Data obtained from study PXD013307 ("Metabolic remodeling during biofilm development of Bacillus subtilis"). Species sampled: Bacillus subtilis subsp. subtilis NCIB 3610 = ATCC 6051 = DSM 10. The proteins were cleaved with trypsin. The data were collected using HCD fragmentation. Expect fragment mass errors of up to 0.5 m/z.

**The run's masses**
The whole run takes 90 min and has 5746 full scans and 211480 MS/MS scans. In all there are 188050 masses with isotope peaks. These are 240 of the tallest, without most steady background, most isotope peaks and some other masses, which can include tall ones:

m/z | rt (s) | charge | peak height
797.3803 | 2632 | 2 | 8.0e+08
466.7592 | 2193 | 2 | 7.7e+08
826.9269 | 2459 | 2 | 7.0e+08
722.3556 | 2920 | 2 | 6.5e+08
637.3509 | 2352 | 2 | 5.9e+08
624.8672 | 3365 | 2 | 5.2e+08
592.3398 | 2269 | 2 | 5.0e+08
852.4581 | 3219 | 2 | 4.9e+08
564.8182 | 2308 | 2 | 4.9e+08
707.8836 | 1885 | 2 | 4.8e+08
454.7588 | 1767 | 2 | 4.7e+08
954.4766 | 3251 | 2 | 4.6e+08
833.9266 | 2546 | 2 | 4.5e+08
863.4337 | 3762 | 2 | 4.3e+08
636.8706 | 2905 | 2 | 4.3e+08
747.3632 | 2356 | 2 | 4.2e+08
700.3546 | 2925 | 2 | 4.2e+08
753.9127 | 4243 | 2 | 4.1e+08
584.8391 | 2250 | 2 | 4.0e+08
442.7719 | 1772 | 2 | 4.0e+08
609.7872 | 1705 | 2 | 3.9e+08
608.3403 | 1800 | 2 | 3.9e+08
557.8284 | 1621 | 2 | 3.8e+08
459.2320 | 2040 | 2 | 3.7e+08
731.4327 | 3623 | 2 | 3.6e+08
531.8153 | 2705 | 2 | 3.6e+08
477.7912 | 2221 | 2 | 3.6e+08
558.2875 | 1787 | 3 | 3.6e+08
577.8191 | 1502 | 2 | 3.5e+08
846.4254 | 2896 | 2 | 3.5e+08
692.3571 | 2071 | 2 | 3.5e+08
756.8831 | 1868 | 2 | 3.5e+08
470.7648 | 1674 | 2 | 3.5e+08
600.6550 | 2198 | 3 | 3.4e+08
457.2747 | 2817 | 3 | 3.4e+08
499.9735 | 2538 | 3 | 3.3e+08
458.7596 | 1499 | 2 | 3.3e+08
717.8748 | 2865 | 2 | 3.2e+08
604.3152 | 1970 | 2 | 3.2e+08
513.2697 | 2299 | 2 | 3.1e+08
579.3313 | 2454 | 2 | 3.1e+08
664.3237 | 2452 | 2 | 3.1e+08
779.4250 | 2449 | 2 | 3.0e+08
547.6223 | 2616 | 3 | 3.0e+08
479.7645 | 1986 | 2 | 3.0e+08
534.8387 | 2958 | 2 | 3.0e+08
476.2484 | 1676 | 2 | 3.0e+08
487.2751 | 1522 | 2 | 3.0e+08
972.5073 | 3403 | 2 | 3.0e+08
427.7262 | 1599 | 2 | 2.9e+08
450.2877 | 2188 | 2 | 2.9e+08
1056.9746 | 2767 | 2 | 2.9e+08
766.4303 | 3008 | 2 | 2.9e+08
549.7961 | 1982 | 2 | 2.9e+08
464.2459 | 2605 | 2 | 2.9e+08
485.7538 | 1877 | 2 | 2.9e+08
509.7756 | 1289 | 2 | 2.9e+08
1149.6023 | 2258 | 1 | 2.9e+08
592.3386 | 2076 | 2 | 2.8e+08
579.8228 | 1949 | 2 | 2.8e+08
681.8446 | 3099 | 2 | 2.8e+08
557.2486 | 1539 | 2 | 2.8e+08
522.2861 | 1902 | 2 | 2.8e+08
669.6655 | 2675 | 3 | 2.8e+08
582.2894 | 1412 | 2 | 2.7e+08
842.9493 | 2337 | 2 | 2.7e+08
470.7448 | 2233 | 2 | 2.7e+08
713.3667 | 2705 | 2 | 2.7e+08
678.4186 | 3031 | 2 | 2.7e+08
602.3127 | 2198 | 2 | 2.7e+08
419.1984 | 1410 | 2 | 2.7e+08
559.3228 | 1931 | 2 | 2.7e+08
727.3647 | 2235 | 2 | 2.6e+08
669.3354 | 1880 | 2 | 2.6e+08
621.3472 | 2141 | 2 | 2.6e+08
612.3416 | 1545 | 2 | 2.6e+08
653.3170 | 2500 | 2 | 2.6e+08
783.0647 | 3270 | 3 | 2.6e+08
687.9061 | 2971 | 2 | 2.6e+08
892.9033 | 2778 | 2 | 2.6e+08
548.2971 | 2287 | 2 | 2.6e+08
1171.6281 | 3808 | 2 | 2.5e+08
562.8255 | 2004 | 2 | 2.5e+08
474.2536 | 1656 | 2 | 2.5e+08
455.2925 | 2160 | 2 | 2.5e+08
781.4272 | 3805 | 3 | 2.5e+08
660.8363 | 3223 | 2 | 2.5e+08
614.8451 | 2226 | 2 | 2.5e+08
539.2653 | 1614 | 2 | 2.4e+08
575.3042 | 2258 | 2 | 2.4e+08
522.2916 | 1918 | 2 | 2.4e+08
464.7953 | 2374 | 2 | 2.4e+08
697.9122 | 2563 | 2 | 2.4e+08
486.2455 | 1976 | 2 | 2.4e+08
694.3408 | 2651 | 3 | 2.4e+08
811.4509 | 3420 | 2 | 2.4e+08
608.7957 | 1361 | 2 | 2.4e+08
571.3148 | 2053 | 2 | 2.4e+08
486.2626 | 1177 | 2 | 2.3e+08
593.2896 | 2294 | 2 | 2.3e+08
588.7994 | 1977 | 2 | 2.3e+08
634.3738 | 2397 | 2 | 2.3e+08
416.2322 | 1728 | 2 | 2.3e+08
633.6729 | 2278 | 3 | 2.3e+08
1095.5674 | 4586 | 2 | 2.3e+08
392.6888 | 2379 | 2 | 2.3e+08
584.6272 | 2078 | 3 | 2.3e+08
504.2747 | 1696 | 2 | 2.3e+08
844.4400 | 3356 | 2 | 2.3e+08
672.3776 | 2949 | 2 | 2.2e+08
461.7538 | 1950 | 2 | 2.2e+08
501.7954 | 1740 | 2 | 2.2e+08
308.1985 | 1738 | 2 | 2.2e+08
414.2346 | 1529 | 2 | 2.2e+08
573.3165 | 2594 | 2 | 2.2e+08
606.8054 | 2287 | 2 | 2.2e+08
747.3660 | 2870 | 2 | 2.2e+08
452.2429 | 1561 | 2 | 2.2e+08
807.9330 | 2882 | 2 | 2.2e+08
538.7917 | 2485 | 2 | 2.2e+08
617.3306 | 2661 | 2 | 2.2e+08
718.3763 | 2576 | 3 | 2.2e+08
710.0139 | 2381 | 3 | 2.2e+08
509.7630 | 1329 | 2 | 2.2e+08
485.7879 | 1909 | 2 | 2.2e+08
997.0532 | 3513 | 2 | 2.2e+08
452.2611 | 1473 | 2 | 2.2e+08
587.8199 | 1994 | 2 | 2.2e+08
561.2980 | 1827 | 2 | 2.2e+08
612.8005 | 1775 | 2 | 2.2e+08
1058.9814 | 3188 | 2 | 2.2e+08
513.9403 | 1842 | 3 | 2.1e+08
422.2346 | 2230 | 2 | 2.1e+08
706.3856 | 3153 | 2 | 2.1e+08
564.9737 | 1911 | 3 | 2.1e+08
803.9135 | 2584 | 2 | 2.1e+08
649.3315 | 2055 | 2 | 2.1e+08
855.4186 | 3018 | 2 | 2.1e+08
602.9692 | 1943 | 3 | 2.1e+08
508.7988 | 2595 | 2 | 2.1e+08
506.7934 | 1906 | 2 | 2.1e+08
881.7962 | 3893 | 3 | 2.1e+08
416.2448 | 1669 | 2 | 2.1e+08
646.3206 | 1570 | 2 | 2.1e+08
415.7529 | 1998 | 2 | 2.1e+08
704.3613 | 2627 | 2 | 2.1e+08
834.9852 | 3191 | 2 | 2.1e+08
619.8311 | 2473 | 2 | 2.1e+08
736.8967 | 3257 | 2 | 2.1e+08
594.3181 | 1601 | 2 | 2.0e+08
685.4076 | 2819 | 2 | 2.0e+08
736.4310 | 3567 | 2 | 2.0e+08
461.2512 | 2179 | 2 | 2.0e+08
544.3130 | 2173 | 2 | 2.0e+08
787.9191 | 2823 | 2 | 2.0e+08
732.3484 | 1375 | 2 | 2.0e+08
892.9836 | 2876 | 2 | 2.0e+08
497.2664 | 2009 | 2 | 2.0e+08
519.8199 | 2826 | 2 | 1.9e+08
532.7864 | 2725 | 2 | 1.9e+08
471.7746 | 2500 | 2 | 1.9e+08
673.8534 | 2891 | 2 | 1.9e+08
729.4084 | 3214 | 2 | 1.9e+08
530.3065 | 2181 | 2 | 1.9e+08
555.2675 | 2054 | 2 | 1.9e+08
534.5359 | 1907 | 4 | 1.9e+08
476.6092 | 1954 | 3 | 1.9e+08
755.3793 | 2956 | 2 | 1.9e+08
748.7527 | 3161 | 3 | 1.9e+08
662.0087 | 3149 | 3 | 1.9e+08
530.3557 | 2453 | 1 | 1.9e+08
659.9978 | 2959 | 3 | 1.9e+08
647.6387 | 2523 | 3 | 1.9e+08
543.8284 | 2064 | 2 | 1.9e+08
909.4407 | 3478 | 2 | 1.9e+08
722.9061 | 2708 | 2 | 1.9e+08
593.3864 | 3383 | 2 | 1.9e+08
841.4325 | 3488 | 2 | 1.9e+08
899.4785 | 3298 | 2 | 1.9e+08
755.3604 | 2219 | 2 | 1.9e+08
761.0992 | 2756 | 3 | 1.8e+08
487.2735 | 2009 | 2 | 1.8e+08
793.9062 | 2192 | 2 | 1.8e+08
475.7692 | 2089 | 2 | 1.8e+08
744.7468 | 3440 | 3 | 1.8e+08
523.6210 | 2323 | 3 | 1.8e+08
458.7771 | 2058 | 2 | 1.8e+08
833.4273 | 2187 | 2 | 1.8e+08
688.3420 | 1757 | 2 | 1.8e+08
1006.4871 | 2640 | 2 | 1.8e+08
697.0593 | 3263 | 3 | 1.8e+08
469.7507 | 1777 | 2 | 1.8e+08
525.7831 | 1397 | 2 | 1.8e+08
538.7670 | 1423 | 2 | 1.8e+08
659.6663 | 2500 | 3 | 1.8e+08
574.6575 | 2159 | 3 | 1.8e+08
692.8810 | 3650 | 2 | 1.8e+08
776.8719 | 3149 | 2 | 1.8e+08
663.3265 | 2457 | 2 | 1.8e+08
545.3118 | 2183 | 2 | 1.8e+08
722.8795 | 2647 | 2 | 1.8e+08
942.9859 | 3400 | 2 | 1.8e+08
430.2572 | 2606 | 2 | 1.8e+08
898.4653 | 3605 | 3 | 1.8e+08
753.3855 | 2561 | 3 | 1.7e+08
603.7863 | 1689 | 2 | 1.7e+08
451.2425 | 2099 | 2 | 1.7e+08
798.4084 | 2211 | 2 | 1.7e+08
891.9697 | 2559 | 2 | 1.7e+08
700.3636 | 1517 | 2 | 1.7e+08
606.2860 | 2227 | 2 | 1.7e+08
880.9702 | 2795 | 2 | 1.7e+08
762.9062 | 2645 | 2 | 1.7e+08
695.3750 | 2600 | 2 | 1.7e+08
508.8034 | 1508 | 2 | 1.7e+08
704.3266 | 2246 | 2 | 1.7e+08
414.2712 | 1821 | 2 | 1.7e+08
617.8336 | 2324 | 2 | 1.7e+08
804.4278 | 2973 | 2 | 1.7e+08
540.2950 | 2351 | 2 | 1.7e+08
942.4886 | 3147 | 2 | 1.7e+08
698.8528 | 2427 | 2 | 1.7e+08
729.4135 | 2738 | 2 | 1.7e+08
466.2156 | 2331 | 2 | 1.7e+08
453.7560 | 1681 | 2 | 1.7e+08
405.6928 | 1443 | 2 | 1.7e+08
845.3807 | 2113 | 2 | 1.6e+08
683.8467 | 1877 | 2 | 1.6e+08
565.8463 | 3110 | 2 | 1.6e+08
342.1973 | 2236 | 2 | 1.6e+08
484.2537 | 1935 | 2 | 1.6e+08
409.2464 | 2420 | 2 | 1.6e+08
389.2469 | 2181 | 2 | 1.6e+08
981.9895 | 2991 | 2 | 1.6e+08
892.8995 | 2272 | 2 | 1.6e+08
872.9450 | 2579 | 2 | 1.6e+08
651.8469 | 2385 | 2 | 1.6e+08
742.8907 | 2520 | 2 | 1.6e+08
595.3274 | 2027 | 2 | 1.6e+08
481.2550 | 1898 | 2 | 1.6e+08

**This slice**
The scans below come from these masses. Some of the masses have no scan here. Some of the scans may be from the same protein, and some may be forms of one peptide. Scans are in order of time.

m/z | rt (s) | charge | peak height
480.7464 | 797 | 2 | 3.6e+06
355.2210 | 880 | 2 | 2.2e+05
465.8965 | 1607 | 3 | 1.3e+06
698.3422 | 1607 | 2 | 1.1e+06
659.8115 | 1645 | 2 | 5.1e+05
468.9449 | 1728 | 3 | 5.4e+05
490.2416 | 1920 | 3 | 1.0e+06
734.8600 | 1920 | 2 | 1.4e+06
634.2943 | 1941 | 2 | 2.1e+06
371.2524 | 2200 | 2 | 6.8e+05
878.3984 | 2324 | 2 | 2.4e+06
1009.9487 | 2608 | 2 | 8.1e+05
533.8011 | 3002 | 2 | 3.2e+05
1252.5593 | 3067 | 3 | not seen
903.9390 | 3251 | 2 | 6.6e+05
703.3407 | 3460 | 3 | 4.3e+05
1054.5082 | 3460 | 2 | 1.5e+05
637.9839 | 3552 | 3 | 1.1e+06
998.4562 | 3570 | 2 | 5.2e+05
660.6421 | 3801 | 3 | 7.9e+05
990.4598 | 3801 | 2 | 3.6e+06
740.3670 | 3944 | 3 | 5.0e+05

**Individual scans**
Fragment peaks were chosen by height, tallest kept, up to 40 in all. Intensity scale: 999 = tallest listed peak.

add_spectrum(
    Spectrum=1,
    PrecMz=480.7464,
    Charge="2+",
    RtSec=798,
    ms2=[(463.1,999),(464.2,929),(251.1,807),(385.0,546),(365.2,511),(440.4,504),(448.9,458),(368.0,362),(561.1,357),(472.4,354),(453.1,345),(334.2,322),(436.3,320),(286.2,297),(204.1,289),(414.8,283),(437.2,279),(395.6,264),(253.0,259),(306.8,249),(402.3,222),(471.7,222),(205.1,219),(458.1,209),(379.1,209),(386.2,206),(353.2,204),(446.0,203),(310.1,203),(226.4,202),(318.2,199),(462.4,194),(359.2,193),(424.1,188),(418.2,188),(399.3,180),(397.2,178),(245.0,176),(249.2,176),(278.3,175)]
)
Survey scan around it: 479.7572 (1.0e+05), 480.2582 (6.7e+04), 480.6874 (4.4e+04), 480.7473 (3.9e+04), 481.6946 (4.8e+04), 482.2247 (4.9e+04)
Peaks accounted for: none made
Putative peptide: not identified

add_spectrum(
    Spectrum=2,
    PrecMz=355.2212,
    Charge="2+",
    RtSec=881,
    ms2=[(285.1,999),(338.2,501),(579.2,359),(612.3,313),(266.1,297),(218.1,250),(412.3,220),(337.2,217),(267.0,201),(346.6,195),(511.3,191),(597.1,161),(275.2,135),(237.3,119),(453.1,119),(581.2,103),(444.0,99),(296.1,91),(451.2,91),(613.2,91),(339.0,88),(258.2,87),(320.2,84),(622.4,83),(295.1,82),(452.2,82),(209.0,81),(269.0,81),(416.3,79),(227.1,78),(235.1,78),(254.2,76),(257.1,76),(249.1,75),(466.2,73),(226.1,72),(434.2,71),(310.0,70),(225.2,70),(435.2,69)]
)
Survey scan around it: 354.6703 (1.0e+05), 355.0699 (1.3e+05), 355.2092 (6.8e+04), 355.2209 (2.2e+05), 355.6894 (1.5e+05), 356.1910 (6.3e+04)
Peaks accounted for: none made
Putative peptide: unknown

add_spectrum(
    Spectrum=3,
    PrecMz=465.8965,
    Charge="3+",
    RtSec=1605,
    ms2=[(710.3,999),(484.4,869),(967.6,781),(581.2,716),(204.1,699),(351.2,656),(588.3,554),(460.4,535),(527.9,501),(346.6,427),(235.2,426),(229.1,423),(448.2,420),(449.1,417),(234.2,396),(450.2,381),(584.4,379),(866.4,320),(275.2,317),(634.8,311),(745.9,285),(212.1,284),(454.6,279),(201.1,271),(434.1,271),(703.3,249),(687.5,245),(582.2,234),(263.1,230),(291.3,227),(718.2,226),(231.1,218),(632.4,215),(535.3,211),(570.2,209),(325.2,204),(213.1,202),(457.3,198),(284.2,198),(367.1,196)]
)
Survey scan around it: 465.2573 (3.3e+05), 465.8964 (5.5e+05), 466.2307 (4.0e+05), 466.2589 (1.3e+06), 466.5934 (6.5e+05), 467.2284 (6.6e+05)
Peaks accounted for:
275.2: y2
535.3: y4
967.6: y8
484.4: y8++
527.9: y9++
584.4: y10++
229.1: b2
212.1: b2-NH3
325.2: b3-NH3
201.1: a2
632.4: y5-H2O or y11-H2O++
Putative peptide: NNLSSDDDFIKK
How sure: almost certain, 99%
Source protein: Uncharacterized EAL-domain containing protein YkuI (ykuI, O35014)

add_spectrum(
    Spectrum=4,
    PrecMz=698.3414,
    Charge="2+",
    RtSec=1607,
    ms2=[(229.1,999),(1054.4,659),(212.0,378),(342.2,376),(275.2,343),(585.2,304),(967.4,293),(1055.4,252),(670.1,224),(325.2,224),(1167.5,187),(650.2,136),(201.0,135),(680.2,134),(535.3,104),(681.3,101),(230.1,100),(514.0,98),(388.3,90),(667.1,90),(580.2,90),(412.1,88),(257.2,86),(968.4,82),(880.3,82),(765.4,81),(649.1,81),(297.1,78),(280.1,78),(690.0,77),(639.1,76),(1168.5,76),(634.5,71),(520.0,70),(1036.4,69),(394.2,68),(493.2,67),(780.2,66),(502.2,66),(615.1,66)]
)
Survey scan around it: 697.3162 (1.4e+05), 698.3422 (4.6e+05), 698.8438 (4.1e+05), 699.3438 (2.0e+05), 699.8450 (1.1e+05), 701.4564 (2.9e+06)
The same neutral mass as scan 3, in a different charge state and at about the same time. Shared peaks include that scan's b2, y2, y4 and y8.
Peaks accounted for:
275.2: y2
388.3: y3
535.3: y4
650.2: y5
765.4: y6
880.3: y7
967.4: y8
1054.4: y9
1167.5: y10
229.1: b2
342.2: b3
257.2: y2-H2O
1036.4: y9-H2O
212.0: b2-NH3
325.2: b3-NH3
412.1: b4-NH3
201.0: a2
968.4: y8 isotope
1055.4: y9 isotope
1168.5: y10 isotope
Putative peptide: NNLSSDDDFIKK
How sure: almost certain, 99%
Source protein: Uncharacterized EAL-domain containing protein YkuI (ykuI, O35014)

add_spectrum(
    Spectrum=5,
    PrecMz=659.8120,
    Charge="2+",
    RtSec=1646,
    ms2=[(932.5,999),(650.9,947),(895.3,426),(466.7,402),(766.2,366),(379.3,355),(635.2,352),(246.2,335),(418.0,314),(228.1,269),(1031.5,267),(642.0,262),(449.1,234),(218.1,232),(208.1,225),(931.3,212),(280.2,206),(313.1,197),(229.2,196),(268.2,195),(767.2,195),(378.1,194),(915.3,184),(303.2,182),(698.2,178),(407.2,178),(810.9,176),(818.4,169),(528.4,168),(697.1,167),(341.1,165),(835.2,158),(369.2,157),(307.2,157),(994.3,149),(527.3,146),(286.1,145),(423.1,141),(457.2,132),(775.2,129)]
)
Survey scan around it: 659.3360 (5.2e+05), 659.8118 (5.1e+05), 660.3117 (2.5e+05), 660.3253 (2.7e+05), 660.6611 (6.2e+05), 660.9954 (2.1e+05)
Peaks accounted for:
218.1: y2
378.1: y3
449.1: y4
635.2: y6
766.2: y7
895.3: y8
994.3: y9
208.1: b2-H2O
307.2: b3-H2O
407.2: b4-NH3
650.9: precursor-H2O++
767.2: y7 isotope
Putative peptide: QPVVEMGEAC[+57.0215]AK
How sure: almost certain, 99%
Source protein: Uncharacterized HTH-type transcriptional regulator YvdE (yvdE, O06987)

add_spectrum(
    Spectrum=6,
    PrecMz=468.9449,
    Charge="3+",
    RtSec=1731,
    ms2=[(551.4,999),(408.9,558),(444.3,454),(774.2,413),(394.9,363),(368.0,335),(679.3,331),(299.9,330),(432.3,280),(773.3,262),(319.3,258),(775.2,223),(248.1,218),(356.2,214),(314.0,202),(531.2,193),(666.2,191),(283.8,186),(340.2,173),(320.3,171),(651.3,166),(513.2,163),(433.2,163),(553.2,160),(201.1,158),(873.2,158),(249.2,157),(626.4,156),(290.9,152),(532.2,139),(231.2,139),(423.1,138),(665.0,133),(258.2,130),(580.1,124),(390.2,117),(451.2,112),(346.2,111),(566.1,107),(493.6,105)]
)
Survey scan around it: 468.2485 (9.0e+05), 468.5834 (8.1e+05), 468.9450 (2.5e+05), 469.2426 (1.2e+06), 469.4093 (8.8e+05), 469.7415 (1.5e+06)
Peaks accounted for: none made
Putative peptide: no confident match

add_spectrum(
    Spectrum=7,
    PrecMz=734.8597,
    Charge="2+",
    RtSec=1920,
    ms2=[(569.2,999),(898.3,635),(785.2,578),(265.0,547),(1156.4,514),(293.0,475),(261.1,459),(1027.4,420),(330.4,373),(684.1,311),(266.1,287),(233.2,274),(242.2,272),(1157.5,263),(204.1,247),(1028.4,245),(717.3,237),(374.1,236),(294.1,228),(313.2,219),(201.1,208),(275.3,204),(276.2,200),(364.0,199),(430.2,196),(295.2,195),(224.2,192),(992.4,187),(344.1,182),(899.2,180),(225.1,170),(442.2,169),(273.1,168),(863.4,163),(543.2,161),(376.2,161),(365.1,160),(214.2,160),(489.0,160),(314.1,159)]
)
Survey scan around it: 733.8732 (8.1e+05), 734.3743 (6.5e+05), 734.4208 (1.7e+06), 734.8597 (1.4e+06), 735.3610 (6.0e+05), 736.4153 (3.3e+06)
Peaks accounted for:
569.2: y4
684.1: y5
785.2: y6
898.3: y7
1027.4: y8
1156.4: y9
242.2: b2
313.2: b3
442.2: b4
224.2: b2-H2O
214.2: a2
543.2: a5
899.2: y7 isotope
1028.4: y8 isotope
1157.5: y9 isotope
Putative peptide: KLAEELTDC[+57.0215]SFR
How sure: almost certain, 99%
Source protein: Uncharacterized EAL-domain containing protein YkuI (ykuI, O35014)

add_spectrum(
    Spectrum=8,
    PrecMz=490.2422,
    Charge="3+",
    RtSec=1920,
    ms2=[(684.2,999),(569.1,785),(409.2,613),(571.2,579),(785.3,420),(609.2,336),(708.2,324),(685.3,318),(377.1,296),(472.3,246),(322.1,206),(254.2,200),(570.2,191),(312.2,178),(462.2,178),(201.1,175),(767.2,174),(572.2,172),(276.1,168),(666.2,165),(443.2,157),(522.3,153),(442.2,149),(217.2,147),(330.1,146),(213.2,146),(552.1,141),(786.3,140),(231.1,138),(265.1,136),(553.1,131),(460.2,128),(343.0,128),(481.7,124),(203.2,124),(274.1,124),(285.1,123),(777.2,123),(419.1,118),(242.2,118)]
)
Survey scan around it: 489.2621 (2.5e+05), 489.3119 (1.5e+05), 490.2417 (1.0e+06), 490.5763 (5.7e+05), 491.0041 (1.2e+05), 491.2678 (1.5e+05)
Same neutral mass as scan 7, at another charge and at about the same time. The peaks in common include scan 7's b2, b4, y4, y5 and y6.
Peaks accounted for:
322.1: y2
409.2: y3
569.1: y4
684.2: y5
785.3: y6
242.2: b2
442.2: b4
571.2: b5
666.2: y5-H2O
285.1: y4++ or a3
570.2: y4 isotope
572.2: b5 isotope
685.3: y5 isotope
786.3: y6 isotope
Putative peptide: KLAEELTDC[+57.0215]SFR
How sure: almost certain, 99%
Source protein: Uncharacterized EAL-domain containing protein YkuI (ykuI, O35014)

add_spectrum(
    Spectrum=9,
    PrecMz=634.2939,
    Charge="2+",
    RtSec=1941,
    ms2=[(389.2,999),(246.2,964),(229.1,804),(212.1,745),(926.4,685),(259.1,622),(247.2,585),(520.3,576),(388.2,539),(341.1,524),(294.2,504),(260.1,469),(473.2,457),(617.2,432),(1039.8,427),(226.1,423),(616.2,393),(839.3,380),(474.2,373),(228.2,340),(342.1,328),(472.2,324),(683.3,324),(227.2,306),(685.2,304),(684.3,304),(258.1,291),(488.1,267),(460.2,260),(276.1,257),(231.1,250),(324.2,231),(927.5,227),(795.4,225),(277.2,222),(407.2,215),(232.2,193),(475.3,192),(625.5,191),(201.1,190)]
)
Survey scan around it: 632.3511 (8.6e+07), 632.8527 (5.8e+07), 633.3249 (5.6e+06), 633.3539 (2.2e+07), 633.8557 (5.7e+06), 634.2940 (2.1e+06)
Compared with scan 3, this peptide measures about 128.09 Da lighter. Shared peaks include that scan's b2. Moved by the same mass, divided by the ion's charge: scan 3's y4 to 407.2 (y3 here), y8 to 839.3 (y7 here), y10++ to 520.3 (y9++ here).
Peaks accounted for:
407.2: y3
839.3: y7
926.4: y8
1039.8: y9
520.3: y9++
229.1: b2
389.2: y3-H2O
212.1: b2-NH3
324.2: b3-H2O
201.1: a2
488.1: a5
625.5: precursor-H2O++
927.5: y8 isotope
Putative peptide: NNLSSDDDFIK
How sure: almost certain, 99%
Source protein: Uncharacterized EAL-domain containing protein YkuI (ykuI, O35014)

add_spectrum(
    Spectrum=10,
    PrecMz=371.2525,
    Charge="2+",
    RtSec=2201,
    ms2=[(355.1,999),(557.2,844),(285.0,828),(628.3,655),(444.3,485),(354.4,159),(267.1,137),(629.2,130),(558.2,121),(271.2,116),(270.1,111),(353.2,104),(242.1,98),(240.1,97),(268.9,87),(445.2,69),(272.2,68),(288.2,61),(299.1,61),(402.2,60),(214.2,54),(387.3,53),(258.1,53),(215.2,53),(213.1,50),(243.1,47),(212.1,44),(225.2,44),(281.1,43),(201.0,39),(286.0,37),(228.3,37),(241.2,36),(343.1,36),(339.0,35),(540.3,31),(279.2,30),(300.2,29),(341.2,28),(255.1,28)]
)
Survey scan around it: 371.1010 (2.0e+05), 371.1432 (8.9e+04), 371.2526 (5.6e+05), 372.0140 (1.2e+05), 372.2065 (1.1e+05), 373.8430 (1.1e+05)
Peaks accounted for:
288.2: y2
387.3: y3
444.3: y4
557.2: y5
628.3: y6
355.1: b4
271.2: y2-NH3
540.3: y5-NH3
270.1: a3 or y2-H2O
445.2: y4 isotope
558.2: y5 isotope
629.2: y6 isotope
Putative peptide: IALGVIR
How sure: almost certain, 99%
Source protein: Uncharacterized HTH-type transcriptional regulator YvdE (yvdE, O06987)

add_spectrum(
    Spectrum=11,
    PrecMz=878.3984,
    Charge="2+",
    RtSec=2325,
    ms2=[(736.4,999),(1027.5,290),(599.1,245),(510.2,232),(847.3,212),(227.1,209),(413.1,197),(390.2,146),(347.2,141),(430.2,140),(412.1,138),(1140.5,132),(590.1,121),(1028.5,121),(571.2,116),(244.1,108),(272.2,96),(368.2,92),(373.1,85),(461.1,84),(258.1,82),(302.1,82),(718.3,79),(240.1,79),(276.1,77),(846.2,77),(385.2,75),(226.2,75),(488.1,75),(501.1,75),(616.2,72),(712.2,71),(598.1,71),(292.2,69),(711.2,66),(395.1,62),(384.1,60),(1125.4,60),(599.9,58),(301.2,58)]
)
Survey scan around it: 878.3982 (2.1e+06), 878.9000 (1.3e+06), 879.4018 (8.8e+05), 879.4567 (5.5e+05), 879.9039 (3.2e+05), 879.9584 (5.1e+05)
Peaks accounted for:
276.1: y2
347.2: y3
510.2: y4
736.4: y6
1027.5: y8
1140.5: y9
244.1: b2
301.2: b3
430.2: b4
616.2: b5
258.1: y2-H2O
718.3: y6-H2O
847.3: y7-NH3
226.2: b2-H2O
227.1: b2-NH3
412.1: b4-H2O
413.1: b4-NH3
598.1: b5-H2O
599.1: b5-NH3
711.2: b6-H2O
712.2: b6-NH3
1028.5: y8 isotope
Putative peptide: QDGEWIYQPEYAEK
How sure: almost certain, 99%
Source protein: Uncharacterized EAL-domain containing protein YkuI (ykuI, O35014)

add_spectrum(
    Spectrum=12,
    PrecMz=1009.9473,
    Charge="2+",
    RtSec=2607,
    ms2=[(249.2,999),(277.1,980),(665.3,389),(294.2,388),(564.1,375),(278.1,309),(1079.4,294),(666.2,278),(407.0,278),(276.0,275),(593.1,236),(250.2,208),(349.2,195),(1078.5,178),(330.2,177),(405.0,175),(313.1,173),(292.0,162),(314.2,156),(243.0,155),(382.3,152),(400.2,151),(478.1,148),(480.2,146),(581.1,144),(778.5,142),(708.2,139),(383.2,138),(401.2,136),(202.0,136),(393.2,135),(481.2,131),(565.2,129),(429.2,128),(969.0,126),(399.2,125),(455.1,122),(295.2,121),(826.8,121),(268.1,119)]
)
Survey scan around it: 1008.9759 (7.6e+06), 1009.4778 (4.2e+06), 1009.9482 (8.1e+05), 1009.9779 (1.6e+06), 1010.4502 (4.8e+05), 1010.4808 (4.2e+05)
Peaks accounted for:
294.2: y2
393.2: y3
564.1: y5
665.3: y6
778.5: y7
1078.5: y10
277.1: b2
249.2: a2
565.2: y5 isotope
Putative peptide: IYMC[+57.0215]DEEGDQLTGNVFK
How sure: highly likely, 90%
Source protein: Uncharacterized EAL-domain containing protein YkuI (ykuI, O35014)

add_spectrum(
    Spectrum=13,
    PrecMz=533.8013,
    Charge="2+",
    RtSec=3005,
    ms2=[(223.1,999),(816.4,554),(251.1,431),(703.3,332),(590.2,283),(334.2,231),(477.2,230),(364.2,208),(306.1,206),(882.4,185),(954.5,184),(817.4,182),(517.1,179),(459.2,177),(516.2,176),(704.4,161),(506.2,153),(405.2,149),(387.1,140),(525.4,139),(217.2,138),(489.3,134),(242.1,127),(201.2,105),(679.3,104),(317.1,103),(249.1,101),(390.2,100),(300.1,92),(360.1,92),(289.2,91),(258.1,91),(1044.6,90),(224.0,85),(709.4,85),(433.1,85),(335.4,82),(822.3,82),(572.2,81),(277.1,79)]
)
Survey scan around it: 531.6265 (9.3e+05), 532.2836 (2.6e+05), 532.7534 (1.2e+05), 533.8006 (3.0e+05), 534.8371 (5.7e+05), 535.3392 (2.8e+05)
Peaks accounted for:
390.2: y3
703.3: y6
816.4: y7
251.1: b2
364.2: b3
223.1: a2
459.2: b4-H2O or y4-H2O
477.2: y4 or b4
572.2: b5-H2O or y5-H2O
590.2: y5 or b5
704.4: y6 isotope
817.4: y7 isotope
Putative peptide: SYLLLSGWK
How sure: almost certain, 99%
Source protein: Sensor histidine kinase YvrG (yvrG, O34989)

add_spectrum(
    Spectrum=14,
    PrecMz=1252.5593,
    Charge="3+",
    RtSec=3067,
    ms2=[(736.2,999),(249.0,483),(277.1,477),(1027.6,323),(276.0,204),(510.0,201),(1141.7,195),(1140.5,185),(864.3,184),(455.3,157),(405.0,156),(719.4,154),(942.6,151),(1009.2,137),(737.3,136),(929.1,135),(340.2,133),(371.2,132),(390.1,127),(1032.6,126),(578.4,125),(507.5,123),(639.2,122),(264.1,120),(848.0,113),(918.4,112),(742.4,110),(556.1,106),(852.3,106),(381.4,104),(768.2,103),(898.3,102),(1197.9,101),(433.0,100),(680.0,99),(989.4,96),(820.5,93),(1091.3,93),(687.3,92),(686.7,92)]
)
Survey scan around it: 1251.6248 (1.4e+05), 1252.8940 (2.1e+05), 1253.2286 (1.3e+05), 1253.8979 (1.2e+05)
Compared with scan 11, this peptide measures about 1999.87 Da heavier. Recurring here: scan 11's y2, y6, y8 and y9.
Peaks accounted for:
276.0: y2
639.2: y5
736.2: y6
864.3: y7
1027.6: y8
1140.5: y9
942.6: y15++
277.1: b2
390.1: b3-H2O
249.0: a2
737.3: y6 isotope
Putative peptide: IYMC[+57.0215]DEEGDQLTGNVFKQDGEWIYQPEYAEK
How sure: highly likely, 90%
Source protein: Uncharacterized EAL-domain containing protein YkuI (ykuI, O35014)

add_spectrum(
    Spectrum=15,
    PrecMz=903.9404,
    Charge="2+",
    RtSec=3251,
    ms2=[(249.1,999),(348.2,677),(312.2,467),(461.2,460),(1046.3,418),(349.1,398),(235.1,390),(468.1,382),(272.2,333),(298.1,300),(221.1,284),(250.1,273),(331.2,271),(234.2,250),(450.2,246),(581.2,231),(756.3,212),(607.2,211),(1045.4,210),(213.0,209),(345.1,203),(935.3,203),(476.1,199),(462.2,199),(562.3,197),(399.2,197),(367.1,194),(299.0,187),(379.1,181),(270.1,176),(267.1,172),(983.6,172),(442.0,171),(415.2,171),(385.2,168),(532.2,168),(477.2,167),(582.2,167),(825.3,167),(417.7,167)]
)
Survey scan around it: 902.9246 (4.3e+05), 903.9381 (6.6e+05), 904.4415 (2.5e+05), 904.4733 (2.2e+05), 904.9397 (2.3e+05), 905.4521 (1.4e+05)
Peaks accounted for:
234.2: y2
476.1: y4
607.2: y5
825.3: y7
1045.4: y9
312.2: b3
399.2: b4
345.1: y3-H2O
468.1: b5-H2O
581.2: b6-H2O
Putative peptide: TPLSSIYGYSMMLESK
How sure: highly likely, 90%
Source protein: Sensor histidine kinase YvrG (yvrG, O34989)

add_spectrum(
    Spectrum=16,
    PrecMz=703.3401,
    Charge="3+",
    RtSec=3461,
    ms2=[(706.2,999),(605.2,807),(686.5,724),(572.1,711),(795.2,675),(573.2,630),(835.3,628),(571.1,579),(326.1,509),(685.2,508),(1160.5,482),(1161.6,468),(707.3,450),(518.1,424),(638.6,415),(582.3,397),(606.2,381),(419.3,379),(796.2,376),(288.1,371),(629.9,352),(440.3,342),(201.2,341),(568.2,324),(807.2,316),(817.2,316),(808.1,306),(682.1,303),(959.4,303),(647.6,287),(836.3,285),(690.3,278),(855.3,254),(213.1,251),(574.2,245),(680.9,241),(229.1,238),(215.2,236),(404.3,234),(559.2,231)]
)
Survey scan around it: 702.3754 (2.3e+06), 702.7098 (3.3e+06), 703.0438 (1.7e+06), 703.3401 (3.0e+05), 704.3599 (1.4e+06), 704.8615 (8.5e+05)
Peaks accounted for:
288.1: y2
419.3: y3
605.2: y5
706.2: y6
835.3: y7
682.1: b6
795.2: b7
1160.5: b10
606.2: y5 isotope
707.3: y6 isotope
796.2: b7 isotope
836.3: y7 isotope
Putative peptide: KGFFSDLYSDLETGEMIR
How sure: highly likely, 90%
Source protein: Uncharacterized EAL-domain containing protein YkuI (ykuI, O35014)

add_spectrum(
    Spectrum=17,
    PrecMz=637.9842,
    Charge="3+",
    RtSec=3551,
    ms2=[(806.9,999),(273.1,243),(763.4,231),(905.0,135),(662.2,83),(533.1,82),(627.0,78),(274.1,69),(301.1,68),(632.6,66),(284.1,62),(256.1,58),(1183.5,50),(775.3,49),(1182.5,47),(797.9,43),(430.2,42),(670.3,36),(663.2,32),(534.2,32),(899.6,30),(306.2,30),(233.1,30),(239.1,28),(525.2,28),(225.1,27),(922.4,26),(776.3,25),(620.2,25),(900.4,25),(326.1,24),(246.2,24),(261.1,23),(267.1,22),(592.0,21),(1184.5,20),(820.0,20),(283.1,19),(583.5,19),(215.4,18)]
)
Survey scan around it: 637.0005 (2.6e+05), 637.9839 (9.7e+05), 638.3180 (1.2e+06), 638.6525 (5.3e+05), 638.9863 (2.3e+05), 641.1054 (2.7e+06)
Peaks accounted for:
306.2: y2
533.1: y4
267.1: y4++
662.2: y5
775.3: y6
922.4: y7
1182.5: y9
592.0: y9++
806.9: y12++
899.6: y13++
301.1: b2
283.1: b2-H2O
284.1: b2-NH3
273.1: a2
534.2: y4 isotope
663.2: y5 isotope
776.3: y6 isotope
Putative peptide: NWSWRPYFLENIMR
How sure: almost certain, 99%
Source protein: Uncharacterized EAL-domain containing protein YkuI (ykuI, O35014)

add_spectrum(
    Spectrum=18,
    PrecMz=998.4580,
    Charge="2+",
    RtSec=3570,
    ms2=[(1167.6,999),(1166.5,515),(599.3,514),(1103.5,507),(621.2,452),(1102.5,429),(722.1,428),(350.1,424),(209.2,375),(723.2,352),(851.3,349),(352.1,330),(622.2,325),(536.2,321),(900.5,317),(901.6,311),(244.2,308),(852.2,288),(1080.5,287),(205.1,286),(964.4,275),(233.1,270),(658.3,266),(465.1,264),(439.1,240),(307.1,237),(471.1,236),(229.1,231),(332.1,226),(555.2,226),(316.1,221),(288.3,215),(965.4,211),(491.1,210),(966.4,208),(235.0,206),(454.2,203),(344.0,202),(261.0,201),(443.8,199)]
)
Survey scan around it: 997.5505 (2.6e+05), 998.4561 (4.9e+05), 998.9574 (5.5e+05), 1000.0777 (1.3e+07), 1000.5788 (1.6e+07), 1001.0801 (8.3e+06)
Peaks accounted for:
288.3: y2
621.2: y5
851.3: y7
964.4: y8
1166.5: y10
205.1: b2
352.1: b3
439.1: b4
536.2: b5-H2O
722.1: y12++ or y6
965.4: y8 isotope
Putative peptide: GFFSDLYSDLETGEM[+15.9949]IR
How sure: almost certain, 99%
Source protein: Uncharacterized EAL-domain containing protein YkuI (ykuI, O35014)

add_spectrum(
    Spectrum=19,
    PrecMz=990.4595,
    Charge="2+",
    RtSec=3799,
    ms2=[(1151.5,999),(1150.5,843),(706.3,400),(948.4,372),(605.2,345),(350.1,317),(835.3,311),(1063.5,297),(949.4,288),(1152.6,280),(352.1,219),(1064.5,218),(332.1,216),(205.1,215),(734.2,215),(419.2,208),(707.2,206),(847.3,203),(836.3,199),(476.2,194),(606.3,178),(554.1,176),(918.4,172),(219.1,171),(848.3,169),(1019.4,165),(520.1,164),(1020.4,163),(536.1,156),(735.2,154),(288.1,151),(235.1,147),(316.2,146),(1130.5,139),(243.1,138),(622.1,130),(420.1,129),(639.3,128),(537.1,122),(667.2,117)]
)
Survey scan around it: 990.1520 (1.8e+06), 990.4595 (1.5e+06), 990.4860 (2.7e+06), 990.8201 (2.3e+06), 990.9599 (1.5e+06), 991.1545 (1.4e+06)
Compared with scan 18, this peptide measures about 16.00 Da lighter. The peaks in common include scan 18's b2, b3 and y2. Shifted by that mass: that scan's y5 to 605.2, y7 to 835.3, y8 to 948.4, y10 to 1150.5.
Peaks accounted for:
288.1: y2
419.2: y3
605.2: y5
706.3: y6
835.3: y7
948.4: y8
1063.5: y9
1150.5: y10
205.1: b2
352.1: b3
554.1: b5
667.2: b6
536.1: b5-H2O
639.3: a6
606.3: y5 isotope
707.2: y6 isotope
836.3: y7 isotope
949.4: y8 isotope
1064.5: y9 isotope
Putative peptide: GFFSDLYSDLETGEMIR
How sure: almost certain, 99%
Source protein: Uncharacterized EAL-domain containing protein YkuI (ykuI, O35014)

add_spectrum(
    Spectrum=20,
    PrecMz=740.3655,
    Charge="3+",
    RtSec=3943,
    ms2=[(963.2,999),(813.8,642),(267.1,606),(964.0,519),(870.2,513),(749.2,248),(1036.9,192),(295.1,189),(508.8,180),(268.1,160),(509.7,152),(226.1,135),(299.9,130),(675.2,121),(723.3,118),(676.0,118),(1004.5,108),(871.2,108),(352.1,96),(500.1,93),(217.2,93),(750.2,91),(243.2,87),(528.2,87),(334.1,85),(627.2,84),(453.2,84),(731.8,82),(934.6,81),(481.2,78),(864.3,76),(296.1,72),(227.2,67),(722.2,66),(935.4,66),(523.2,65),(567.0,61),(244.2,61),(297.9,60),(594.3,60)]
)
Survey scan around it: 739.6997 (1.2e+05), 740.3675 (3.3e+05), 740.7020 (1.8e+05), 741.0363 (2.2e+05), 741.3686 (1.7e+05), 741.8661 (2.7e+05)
Peaks accounted for:
508.8: y8++
675.2: y11++
813.8: y13++
934.6: y15++
963.2: y16++
1036.9: y17++
295.1: b2
352.1: b3
481.2: b4
594.3: b5
528.2: y4-NH3
334.1: b3-H2O
267.1: a2
453.2: a4
723.3: b6-H2O or b12++
870.2: y14++ or b7
Putative peptide: FFGEIFESMDQLTETLRR
How sure: highly likely, 90%
Source protein: Sensor histidine kinase YvrG (yvrG, O34989)

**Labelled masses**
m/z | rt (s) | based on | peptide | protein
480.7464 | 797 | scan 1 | unknown | -
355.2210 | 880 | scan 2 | unknown | -
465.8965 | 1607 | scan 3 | NNLSSDDDFIKK | ykuI
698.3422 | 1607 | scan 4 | NNLSSDDDFIKK | ykuI
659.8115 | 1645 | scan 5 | QPVVEMGEAC[+57.0215]AK | yvdE
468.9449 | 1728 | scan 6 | unknown | -
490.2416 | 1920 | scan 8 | KLAEELTDC[+57.0215]SFR | ykuI
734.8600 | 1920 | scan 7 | KLAEELTDC[+57.0215]SFR | ykuI
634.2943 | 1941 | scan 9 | NNLSSDDDFIK | ykuI
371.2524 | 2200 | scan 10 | IALGVIR | yvdE
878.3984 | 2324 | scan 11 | QDGEWIYQPEYAEK | ykuI
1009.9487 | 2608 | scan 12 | IYMC[+57.0215]DEEGDQLTGNVFK | ykuI
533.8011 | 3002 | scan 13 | SYLLLSGWK | yvrG
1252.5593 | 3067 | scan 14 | IYMC[+57.0215]DEEGDQLTGNVFKQDGEWIYQPEYAEK | ykuI
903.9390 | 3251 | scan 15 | TPLSSIYGYSMMLESK | yvrG
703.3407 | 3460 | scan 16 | KGFFSDLYSDLETGEMIR | ykuI
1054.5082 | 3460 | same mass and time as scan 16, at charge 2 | KGFFSDLYSDLETGEMIR | ykuI
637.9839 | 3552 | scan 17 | NWSWRPYFLENIMR | ykuI
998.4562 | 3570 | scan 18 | GFFSDLYSDLETGEM[+15.9949]IR | ykuI
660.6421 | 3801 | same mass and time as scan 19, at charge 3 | GFFSDLYSDLETGEMIR | ykuI
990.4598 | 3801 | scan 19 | GFFSDLYSDLETGEMIR | ykuI
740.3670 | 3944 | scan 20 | FFGEIFESMDQLTETLRR | yvrG

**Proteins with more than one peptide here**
- Scans 3, 4, 7, 8, 9, 11, 12, 14, 16, 17, 18 and 19: 9 peptides of Uncharacterized EAL-domain containing protein YkuI (ykuI, O35014). These scans cover residues 289-356 and 362-379 of its 407 residues.
- Scans 5 and 10: 2 peptides of Uncharacterized HTH-type transcriptional regulator YvdE (yvdE, O06987). These scans cover residues 234-240 and 276-287 of its 316 residues.
- Scans 13, 15 and 20: 3 peptides of Sensor histidine kinase YvrG (yvrG, O34989). These scans cover residues 136-144, 328-345 and 370-385 of its 580 residues.